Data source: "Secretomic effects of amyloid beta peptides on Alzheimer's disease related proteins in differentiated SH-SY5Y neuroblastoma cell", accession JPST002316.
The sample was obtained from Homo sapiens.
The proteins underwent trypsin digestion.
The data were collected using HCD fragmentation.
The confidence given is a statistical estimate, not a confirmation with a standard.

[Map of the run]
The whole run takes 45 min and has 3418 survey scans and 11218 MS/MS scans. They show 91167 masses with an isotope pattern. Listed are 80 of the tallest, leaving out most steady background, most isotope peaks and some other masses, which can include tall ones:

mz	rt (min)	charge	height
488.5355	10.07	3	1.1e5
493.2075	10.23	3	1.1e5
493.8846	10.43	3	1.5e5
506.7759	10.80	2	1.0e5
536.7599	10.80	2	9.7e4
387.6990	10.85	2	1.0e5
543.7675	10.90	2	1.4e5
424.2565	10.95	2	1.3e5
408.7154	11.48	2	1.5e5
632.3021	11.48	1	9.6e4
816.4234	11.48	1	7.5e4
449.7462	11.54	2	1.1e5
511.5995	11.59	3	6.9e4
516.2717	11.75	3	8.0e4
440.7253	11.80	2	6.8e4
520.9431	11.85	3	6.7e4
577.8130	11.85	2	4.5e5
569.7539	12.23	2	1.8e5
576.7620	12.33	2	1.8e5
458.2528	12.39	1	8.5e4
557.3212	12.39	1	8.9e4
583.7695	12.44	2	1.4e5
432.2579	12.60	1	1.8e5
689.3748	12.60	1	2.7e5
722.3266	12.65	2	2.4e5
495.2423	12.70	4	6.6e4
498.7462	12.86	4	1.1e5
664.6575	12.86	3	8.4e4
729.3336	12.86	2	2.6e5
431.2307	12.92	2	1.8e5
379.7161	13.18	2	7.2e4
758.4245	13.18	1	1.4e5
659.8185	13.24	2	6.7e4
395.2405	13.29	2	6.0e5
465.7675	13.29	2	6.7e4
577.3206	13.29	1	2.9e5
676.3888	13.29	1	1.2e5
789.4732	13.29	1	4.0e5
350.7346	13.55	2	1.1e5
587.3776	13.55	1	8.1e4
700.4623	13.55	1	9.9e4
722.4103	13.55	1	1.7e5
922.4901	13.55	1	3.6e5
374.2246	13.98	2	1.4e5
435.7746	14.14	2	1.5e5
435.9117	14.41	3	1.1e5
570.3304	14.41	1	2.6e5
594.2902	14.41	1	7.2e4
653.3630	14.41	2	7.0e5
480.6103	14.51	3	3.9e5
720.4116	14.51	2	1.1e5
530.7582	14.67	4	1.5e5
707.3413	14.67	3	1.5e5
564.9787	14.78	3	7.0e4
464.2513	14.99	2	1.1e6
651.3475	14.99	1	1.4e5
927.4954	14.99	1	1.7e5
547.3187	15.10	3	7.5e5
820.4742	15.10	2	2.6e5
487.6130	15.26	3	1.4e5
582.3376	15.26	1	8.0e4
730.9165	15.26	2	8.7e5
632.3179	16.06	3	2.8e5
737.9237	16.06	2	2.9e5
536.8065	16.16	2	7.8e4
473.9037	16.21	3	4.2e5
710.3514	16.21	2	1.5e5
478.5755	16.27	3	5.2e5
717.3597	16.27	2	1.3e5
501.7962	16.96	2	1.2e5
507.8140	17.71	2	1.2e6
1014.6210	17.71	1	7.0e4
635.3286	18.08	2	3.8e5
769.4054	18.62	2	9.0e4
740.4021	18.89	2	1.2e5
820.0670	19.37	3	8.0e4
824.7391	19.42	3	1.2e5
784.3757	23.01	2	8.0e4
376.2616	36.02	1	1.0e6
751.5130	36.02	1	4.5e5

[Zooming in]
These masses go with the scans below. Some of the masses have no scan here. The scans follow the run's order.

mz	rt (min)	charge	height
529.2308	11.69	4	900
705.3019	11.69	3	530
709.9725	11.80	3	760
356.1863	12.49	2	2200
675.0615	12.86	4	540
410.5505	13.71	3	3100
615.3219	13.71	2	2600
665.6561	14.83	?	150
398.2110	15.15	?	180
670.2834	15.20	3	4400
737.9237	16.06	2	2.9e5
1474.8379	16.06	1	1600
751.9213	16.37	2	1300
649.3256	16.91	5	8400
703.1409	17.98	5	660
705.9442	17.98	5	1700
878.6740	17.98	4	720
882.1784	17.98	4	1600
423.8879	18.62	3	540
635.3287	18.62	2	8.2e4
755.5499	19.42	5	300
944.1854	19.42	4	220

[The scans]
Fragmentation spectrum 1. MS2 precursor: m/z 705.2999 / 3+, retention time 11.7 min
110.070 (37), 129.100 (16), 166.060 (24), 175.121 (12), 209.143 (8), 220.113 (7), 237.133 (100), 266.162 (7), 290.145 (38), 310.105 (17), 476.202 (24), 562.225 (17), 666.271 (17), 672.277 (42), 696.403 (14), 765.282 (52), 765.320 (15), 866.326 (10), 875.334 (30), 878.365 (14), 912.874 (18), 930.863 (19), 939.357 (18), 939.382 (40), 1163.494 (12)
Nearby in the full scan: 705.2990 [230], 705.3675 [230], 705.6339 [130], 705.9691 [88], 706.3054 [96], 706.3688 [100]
Peptide call: VHKEC[+57.0215]C[+57.0215]HGDLLEC[+57.0215]ADDR (near certain, 99%)
Fragment matches:
* 175.121 = y(1)
* 290.145 = y(2)
* 765.282 = y(6)
* 878.365 = y(7)
* 1163.494 = y(10)
* 875.334 = y(14)^2+
* 939.382 = y(15)^2+
* 672.277 = y(16)^3+
* 237.133 = b(2)
* 562.225 = b(9)^2+
* 912.874 = b(15)^2+
* 310.105 = y(5)-NH3^2+
* 866.326 = y(14)-H2O^2+
* 930.863 = y(15)-NH3^2+
* 209.143 = a(2)
* 266.162 = int(HK)
* 110.070 = imm H

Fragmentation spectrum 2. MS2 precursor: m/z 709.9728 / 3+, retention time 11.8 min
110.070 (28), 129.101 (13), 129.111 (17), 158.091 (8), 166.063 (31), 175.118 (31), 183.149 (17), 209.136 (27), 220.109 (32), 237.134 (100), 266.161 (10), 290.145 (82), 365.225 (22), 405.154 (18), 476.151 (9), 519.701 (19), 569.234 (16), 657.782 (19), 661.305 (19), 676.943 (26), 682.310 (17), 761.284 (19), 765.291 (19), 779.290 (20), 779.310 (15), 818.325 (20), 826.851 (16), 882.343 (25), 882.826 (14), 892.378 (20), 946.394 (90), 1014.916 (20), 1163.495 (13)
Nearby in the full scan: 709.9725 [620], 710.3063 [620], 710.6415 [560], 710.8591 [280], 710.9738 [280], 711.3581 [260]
Peptide call: unassigned

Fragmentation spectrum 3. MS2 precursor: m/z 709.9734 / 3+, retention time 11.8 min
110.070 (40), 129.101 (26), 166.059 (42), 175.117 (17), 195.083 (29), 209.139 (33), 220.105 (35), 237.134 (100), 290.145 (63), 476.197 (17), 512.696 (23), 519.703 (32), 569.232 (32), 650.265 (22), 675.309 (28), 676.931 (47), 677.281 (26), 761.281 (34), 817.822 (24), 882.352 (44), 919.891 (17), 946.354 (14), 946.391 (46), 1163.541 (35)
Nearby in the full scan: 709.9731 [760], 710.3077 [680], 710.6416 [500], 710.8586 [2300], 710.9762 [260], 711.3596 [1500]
Peptide call: unassigned

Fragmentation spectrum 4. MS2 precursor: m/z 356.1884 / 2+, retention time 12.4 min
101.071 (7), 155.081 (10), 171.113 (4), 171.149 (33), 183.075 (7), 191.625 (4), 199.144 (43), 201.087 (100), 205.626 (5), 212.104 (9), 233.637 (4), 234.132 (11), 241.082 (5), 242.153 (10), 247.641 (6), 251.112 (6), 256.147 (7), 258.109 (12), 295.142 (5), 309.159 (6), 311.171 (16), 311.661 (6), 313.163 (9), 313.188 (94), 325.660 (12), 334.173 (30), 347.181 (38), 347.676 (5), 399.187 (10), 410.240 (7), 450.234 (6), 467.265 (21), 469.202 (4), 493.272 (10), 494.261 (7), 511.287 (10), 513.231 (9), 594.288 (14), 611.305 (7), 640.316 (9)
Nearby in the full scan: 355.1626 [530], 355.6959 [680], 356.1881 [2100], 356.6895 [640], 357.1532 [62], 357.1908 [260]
Peptide call: VVNPTQ[-17.0265]A (toss-up, 40%); alternatively anything else (toss-up, 60%)
Fragment matches:
* 201.087 = y(2)
* 399.187 = y(4)
* 513.231 = y(5)
* 199.144 = b(2)
* 313.188 = b(3)
* 410.240 = b(4)
* 511.287 = b(5)
* 183.075 = y(2)-H2O
* 594.288 = y(6)-H2O
* 493.272 = b(5)-H2O
* 494.261 = b(5)-NH3
* 171.149 = a(2)
* 347.181 = precursor-H2O^2+
* 347.676 = precursor-NH3^2+
* 212.104 = int(NP)
* 311.171 = int(VNP)

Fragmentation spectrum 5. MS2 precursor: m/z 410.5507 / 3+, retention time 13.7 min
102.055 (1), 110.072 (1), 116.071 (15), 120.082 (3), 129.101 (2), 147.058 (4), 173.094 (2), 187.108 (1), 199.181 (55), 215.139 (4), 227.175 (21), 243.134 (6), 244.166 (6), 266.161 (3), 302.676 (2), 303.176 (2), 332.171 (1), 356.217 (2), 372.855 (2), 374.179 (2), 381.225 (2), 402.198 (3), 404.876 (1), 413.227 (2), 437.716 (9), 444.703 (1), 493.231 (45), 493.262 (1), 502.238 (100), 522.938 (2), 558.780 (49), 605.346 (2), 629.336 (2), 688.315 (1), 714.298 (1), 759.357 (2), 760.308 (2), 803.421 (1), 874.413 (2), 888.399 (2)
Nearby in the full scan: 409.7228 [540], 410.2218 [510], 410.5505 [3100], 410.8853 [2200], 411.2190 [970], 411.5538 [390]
Peptide call: LLEAC[+71.0371]TFHKP (very likely, 90%)
Fragment matches:
* 116.071 = y(1)
* 244.166 = y(2)
* 381.225 = y(3)
* 629.336 = y(5)
* 402.198 = y(6)^2+
* 437.716 = y(7)^2+
* 502.238 = y(8)^2+
* 558.780 = y(9)^2+
* 372.855 = y(9)^3+
* 227.175 = b(2)
* 356.217 = b(3)
* 493.231 = y(8)-H2O^2+
* 199.181 = a(2)
* 404.876 = precursor-NH3^3+
* 215.139 = int(LE-CO)
* 243.134 = int(LE)
* 266.161 = int(HK)
* 413.227 = int(FHK)
* 102.055 = imm E
* 110.072 = imm H
* 120.082 = imm F

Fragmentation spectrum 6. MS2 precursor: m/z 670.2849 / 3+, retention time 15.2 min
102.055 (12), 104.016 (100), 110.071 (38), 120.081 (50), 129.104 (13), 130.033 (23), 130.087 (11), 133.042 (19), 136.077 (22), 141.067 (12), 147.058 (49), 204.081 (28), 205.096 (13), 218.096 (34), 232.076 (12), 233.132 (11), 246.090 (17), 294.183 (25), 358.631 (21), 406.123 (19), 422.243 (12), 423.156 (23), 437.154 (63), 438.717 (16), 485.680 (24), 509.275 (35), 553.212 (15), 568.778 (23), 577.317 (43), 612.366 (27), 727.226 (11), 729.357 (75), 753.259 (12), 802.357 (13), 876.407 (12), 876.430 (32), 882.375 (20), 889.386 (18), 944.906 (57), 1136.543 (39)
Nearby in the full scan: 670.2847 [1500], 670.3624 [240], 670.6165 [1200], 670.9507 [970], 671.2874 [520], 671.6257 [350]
Peptide call: C[+71.0371]AC[+57.0215]SNHEPYFGYSGAFK (likely, 75%); alternatively anything else (long shot, 25%)
Fragment matches:
* 294.183 = y(2)
* 422.243 = y(4)
* 509.275 = y(5)
* 729.357 = y(7)
* 876.430 = y(8)
* 438.717 = y(8)^2+
* 1136.543 = y(10)
* 568.778 = y(10)^2+
* 802.357 = y(14)^2+
* 882.375 = y(15)^2+
* 246.090 = b(2)
* 406.123 = b(3)
* 437.154 = b(7)^2+
* 485.680 = b(8)^2+
* 129.104 = y(1)-H2O
* 130.087 = y(1)-NH3
* 727.226 = b(6)-NH3
* 147.058 = a(1)
* 218.096 = a(2)
* 204.081 = int(AC[+57.0215]-CO)
* 205.096 = int(FG)
* 232.076 = int(AC[+57.0215])
* 102.055 = imm E
* 110.071 = imm H
* 120.081 = imm F
* 133.042 = imm C(cam)
* 136.077 = imm Y

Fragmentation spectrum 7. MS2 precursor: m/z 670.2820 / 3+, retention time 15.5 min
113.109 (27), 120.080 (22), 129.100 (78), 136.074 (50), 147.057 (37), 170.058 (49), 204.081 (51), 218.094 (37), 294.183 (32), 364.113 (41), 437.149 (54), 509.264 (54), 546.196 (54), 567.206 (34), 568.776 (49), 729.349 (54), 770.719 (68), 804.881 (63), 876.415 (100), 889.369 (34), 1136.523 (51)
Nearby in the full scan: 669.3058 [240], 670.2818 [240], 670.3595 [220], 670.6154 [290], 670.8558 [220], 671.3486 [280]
Peptide call: C[+57.0215]AC[+57.0215]SNHE[+14.0157]PYFGYSGAFK (long shot, 35%); alternatively anything else (likely, 65%)
Fragment matches:
* 294.183 = y(2)
* 509.264 = y(5)
* 729.349 = y(7)
* 876.415 = y(8)
* 1136.523 = y(10)
* 568.776 = y(10)^2+
* 889.369 = y(15)^2+
* 437.149 = b(7)^2+
* 567.206 = b(9)^2+
* 129.100 = y(1)-H2O
* 204.081 = a(2)
* 364.113 = a(3)
* 120.080 = imm F
* 136.074 = imm Y

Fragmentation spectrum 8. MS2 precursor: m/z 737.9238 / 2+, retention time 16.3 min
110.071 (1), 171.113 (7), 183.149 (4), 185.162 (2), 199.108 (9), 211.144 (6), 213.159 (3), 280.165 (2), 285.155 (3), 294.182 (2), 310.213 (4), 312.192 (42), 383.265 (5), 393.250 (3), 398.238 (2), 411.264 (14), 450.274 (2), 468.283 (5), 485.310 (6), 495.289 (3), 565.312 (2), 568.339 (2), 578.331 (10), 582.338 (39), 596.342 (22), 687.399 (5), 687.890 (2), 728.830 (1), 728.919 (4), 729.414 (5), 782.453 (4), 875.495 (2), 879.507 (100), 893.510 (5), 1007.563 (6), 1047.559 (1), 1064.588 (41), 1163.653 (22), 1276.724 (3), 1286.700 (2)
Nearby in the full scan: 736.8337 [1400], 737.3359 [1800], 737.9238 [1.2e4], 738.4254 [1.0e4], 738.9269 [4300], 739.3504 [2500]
Peptide call: TPIVGQPSIPGGPVR (near certain, 99%)
Fragment matches:
* 582.338 = y(6)
* 782.453 = y(8)
* 879.507 = y(9)
* 1007.563 = y(10)
* 1064.588 = y(11)
* 1163.653 = y(12)
* 687.399 = y(14)^2+
* 199.108 = b(2)
* 312.192 = b(3)
* 411.264 = b(4)
* 468.283 = b(5)
* 596.342 = b(6)
* 893.510 = b(9)
* 565.312 = y(6)-NH3
* 1047.559 = y(11)-NH3
* 294.182 = b(3)-H2O
* 393.250 = b(4)-H2O
* 450.274 = b(5)-H2O
* 578.331 = b(6)-H2O
* 875.495 = b(9)-H2O
* 171.113 = a(2)
* 383.265 = a(4)
* 728.919 = precursor-H2O^2+
* 729.414 = precursor-NH3^2+
* 183.149 = int(PI-CO)
* 211.144 = int(PI)
* 213.159 = int(IV)
* 285.155 = int(VGQ)
* 310.213 = int(PIV)
* 398.238 = int(IVGQ)

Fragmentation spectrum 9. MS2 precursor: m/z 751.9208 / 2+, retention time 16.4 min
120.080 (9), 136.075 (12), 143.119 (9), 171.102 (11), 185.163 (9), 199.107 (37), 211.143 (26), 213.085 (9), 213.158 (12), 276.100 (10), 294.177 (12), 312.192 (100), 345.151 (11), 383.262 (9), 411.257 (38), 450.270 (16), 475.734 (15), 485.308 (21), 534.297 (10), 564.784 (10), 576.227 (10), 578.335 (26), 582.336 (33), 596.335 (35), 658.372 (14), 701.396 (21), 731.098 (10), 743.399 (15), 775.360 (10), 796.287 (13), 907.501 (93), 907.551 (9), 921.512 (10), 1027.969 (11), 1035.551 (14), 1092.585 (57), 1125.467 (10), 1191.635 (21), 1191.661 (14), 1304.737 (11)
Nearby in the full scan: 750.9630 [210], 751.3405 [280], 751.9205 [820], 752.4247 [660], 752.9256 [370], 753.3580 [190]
Against scan 8, the neutral mass is about 27.99 Da heavier. Recurring here: that scan's b(2), b(3), b(4), b(6) and y(6). Moved by the same mass: scan 8's b(9) to 921.512, y(9) to 907.501, y(10) to 1035.551, y(11) to 1092.585, y(12) to 1191.635.
Peptide call: TPIVGQPS[+27.9949]IPGGPVR (very likely, 85%); alternatively anything else (long shot, 15%)
Fragment matches:
* 582.336 = y(6)
* 907.501 = y(9)
* 1035.551 = y(10)
* 1092.585 = y(11)
* 1191.635 = y(12)
* 1304.737 = y(13)
* 701.396 = y(14)^2+
* 199.107 = b(2)
* 312.192 = b(3)
* 411.257 = b(4)
* 596.335 = b(6)
* 921.512 = b(9)
* 294.177 = b(3)-H2O
* 450.270 = b(5)-H2O
* 578.335 = b(6)-H2O
* 743.399 = precursor-NH3^2+
* 185.163 = int(IV-CO)
* 211.143 = int(PI)
* 213.085 = int(PS[+27.9949])
* 213.158 = int(IV)

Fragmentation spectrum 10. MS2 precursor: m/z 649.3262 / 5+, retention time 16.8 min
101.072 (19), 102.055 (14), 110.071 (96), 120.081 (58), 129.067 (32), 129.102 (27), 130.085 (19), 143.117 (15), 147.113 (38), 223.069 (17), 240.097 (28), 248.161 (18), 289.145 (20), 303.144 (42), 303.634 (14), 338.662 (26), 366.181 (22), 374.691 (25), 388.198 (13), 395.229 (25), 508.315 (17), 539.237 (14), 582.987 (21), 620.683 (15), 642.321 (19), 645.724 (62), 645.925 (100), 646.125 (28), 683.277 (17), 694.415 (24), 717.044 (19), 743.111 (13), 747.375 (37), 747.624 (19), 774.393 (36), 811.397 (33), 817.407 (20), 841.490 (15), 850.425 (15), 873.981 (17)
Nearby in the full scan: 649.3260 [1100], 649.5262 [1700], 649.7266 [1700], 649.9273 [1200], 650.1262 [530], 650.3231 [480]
Peptide call: none found

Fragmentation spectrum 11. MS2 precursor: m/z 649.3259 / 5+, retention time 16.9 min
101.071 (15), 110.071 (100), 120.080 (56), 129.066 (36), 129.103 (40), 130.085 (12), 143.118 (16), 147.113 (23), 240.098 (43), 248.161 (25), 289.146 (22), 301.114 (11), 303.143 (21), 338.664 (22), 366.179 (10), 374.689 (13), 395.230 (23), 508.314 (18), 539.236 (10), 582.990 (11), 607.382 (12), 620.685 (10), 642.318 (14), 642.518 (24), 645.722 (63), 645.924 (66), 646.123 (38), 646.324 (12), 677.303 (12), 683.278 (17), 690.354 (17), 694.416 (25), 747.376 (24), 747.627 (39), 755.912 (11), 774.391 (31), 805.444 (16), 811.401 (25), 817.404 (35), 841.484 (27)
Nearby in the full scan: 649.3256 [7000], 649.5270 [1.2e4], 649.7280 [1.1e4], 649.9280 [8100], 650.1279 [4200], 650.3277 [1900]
Peptide call: QQTQHAVEGD[+14.0157]C[+57.0215]DIHVLKQDGQFSVLFTK (long shot, 10%); alternatively QQTQHAVEGDC[+57.0215]D[+14.0157]IHVLKQDGQFSVLFTK (long shot, 10%); alternatively QQTQHAVE[+14.0157]GDC[+57.0215]DIHVLKQDGQFSVLFTK (long shot, 10%); alternatively anything else (likely, 70%)
The doubt is over which residue is modified.
Fragment matches, taking the likeliest candidate:
* 147.113 = y(1)
* 248.161 = y(2)
* 395.230 = y(3)
* 508.314 = y(4)
* 607.382 = y(5)
* 694.416 = y(6)
* 841.484 = y(7)
* 755.912 = y(13)^2+
* 582.990 = y(15)^3+
* 620.685 = y(16)^3+
* 774.391 = y(20)^3+
* 817.404 = y(21)^3+
* 129.103 = y(1)-H2O
* 130.085 = y(1)-NH3
* 240.098 = b(2)-NH3
* 303.143 = b(5)-H2O^2+
* 677.303 = b(6)-NH3
* 338.664 = b(6)-H2O^2+
* 683.278 = b(12)-H2O^2+
* 101.071 = a(1)
* 645.722 = precursor-H2O^5+
* 645.924 = precursor-NH3^5+
* 811.401 = precursor^4+
* 301.114 = int(QDG)
* 366.179 = int(DIH)
* 110.071 = imm H
* 120.080 = imm F
* 646.123 = precursor-NH3^5+ M+1
* 646.324 = precursor-NH3^5+ M+2

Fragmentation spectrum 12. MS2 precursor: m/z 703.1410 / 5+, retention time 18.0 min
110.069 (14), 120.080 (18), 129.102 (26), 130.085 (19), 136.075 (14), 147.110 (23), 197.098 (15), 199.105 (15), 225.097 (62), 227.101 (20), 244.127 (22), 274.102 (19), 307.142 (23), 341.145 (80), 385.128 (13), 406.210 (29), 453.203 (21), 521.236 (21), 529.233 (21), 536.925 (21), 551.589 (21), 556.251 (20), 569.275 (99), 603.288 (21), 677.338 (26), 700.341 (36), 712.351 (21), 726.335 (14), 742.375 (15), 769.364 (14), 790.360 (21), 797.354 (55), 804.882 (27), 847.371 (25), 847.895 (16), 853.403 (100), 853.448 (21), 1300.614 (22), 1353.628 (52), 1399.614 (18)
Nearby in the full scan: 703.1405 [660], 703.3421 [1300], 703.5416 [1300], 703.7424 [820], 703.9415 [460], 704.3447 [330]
Peptide call: SHC[+57.0215]IAEVEKDAIPENLPPLTADFAEDKDVC[+57.0215]K (very likely, 90%)
Fragment matches:
* 147.110 = y(1)
* 307.142 = y(2)
* 406.210 = y(3)
* 521.236 = y(4)
* 556.251 = y(9)^2+
* 804.882 = y(14)^2+
* 536.925 = y(14)^3+
* 853.403 = y(15)^2+
* 569.275 = y(15)^3+
* 225.097 = b(2)
* 385.128 = b(3)
* 797.354 = b(7)
* 1353.628 = b(12)
* 677.338 = b(12)^2+
* 790.360 = b(14)^2+
* 129.102 = y(1)-H2O
* 130.085 = y(1)-NH3
* 769.364 = a(7)
* 199.105 = int(PE-CO)
* 227.101 = int(PE)
* 244.127 = int(KD)
* 341.145 = int(PEN)
* 110.069 = imm H
* 120.080 = imm F

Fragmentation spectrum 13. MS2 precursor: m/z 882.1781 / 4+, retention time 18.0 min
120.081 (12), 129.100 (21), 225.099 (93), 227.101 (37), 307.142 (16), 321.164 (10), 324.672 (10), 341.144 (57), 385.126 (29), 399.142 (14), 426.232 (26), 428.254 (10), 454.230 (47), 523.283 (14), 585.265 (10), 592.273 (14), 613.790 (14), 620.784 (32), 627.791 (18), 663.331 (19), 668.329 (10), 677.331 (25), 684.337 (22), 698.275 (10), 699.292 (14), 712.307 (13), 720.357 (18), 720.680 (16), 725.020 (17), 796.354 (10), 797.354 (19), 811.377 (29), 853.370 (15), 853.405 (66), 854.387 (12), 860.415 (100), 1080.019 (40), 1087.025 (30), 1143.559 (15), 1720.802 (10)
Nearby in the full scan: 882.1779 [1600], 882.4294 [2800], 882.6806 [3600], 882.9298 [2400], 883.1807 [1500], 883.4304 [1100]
Peptide call: no confident match

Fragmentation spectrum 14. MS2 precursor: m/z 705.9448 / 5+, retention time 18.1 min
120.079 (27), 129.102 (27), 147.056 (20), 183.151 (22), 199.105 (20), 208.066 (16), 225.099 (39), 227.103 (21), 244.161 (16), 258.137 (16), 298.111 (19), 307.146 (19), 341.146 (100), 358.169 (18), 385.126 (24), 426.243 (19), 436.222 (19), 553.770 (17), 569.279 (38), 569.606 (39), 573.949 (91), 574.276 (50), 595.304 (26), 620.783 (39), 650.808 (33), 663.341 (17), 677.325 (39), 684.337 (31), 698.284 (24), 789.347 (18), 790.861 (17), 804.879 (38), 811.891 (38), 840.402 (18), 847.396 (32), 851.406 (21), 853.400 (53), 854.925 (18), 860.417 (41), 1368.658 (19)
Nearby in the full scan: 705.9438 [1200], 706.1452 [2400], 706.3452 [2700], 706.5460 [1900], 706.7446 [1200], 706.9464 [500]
Peptide call: unidentified

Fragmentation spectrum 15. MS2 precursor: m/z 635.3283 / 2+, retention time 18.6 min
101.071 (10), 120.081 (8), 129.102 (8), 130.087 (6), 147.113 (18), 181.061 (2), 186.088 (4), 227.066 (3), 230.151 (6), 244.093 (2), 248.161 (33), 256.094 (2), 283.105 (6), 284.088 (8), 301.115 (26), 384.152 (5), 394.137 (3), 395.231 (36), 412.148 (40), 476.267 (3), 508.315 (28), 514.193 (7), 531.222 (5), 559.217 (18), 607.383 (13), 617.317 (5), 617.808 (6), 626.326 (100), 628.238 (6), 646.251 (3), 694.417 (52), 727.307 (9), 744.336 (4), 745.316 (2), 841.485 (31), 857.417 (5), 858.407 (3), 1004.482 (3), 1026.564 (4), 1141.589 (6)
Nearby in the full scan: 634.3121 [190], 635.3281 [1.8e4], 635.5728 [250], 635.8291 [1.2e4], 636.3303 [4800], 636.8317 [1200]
Peptide call: QDGQFSVLFTK (near certain, 99%)
Fragment matches:
* 147.113 = y(1)
* 248.161 = y(2)
* 395.231 = y(3)
* 508.315 = y(4)
* 607.383 = y(5)
* 694.417 = y(6)
* 841.485 = y(7)
* 1026.564 = y(9)
* 1141.589 = y(10)
* 244.093 = b(2)
* 301.115 = b(3)
* 129.102 = y(1)-H2O
* 130.087 = y(1)-NH3
* 230.151 = y(2)-H2O
* 476.267 = y(8)-H2O^2+
* 227.066 = b(2)-NH3
* 283.105 = b(3)-H2O
* 284.088 = b(3)-NH3
* 412.148 = b(4)-NH3
* 559.217 = b(5)-NH3
* 646.251 = b(6)-NH3
* 744.336 = b(7)-H2O
* 745.316 = b(7)-NH3
* 857.417 = b(8)-H2O
* 858.407 = b(8)-NH3
* 1004.482 = b(9)-H2O
* 101.071 = a(1)
* 626.326 = precursor-H2O^2+
* 186.088 = int(GQ)
* 120.081 = imm F

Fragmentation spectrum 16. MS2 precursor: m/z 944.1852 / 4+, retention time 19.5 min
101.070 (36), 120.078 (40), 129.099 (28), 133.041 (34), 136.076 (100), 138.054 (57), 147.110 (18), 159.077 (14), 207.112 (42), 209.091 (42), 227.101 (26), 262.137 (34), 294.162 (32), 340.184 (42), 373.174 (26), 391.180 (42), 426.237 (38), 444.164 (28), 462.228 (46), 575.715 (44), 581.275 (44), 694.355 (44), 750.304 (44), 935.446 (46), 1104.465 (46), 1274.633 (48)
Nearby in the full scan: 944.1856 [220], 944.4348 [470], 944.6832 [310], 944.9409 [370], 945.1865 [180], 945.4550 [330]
Peptide call: RHPYFYAPELLYYANKYNGVFQEC[+57.0215]C[+57.0215]QAEDK (very likely, 90%)
Fragment matches:
* 147.110 = y(1)
* 262.137 = y(2)
* 391.180 = y(3)
* 750.304 = y(6)
* 294.162 = b(2)
* 935.446 = b(7)
* 581.275 = b(9)^2+
* 1274.633 = b(10)
* 694.355 = b(11)^2+
* 373.174 = y(3)-H2O
* 575.715 = y(9)-NH3^2+
* 209.091 = int(PE-H2O)
* 227.101 = int(PE)
* 340.184 = int(PEL)
* 101.070 = imm Q
* 120.078 = imm F
* 133.041 = imm C(cam)
* 136.076 = imm Y

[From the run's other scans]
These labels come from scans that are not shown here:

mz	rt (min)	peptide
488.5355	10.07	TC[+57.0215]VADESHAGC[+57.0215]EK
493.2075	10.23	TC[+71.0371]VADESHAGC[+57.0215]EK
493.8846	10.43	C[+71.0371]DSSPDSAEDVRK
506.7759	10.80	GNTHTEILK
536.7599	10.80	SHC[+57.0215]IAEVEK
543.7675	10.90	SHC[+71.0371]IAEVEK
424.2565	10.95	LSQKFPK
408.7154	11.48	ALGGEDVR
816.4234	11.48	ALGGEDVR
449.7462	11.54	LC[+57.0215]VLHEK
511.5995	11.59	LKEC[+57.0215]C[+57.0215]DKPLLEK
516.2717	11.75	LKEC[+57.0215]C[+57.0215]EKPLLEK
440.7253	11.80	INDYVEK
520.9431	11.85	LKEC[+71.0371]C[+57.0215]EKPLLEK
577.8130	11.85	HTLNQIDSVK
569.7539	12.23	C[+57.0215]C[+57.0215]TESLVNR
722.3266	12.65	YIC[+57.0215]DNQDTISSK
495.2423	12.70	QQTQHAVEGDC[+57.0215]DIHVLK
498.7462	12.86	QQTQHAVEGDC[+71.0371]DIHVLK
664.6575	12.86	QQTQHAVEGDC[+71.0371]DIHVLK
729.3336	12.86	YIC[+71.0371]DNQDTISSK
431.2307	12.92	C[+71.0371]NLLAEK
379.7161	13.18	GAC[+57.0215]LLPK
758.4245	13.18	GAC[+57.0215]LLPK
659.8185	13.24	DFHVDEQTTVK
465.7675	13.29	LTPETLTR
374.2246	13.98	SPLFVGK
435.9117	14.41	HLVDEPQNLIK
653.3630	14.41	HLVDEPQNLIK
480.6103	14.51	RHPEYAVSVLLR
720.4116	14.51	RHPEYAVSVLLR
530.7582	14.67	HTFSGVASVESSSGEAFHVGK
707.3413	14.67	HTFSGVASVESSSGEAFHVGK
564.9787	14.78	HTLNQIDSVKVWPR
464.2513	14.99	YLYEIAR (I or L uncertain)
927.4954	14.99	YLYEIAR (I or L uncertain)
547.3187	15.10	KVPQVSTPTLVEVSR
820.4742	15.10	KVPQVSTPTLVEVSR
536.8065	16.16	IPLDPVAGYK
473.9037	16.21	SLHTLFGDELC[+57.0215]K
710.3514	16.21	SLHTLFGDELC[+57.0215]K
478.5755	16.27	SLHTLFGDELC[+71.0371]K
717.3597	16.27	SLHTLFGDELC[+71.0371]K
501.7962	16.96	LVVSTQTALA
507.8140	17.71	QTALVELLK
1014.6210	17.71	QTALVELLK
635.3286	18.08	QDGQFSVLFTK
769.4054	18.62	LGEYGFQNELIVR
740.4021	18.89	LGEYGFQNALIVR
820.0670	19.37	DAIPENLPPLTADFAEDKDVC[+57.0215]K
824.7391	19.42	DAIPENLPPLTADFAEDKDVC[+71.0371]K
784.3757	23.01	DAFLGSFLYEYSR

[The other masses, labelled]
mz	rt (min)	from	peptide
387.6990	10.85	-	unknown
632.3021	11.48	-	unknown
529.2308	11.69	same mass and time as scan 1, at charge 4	VHKEC[+57.0215]C[+57.0215]HGDLLEC[+57.0215]ADDR
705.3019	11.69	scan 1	VHKEC[+57.0215]C[+57.0215]HGDLLEC[+57.0215]ADDR
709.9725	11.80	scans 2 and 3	unknown
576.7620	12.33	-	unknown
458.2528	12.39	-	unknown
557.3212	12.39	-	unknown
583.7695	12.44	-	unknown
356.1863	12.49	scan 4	VVNPTQ[-17.0265]A (only a guess)
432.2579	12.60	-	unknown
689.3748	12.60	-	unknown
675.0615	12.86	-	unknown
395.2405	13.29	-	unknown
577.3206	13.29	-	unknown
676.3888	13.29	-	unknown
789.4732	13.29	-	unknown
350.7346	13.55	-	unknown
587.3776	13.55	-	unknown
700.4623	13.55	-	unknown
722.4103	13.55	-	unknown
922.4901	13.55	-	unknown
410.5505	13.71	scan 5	LLEAC[+71.0371]TFHKP
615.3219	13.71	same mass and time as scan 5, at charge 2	LLEAC[+71.0371]TFHKP
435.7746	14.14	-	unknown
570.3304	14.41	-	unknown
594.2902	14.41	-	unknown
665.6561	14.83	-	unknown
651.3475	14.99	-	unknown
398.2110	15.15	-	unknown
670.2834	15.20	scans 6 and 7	C[+71.0371]AC[+57.0215]SNHEPYFGYSGAFK (uncertain)
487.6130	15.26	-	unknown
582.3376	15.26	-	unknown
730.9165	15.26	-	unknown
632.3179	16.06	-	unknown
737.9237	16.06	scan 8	TPIVGQPSIPGGPVR
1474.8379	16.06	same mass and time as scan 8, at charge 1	TPIVGQPSIPGGPVR
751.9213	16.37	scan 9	TPIVGQPS[+27.9949]IPGGPVR
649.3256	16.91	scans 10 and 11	QQTQHAVEGD[+14.0157]C[+57.0215]DIHVLKQDGQFSVLFTK (only a guess)
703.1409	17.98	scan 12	SHC[+57.0215]IAEVEKDAIPENLPPLTADFAEDKDVC[+57.0215]K
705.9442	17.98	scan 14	unknown
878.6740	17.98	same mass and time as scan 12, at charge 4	SHC[+57.0215]IAEVEKDAIPENLPPLTADFAEDKDVC[+57.0215]K
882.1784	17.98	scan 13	unknown
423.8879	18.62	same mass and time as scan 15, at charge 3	QDGQFSVLFTK
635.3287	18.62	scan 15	QDGQFSVLFTK
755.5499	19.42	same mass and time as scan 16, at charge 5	RHPYFYAPELLYYANKYNGVFQEC[+57.0215]C[+57.0215]QAEDK
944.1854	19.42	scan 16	RHPYFYAPELLYYANKYNGVFQEC[+57.0215]C[+57.0215]QAEDK
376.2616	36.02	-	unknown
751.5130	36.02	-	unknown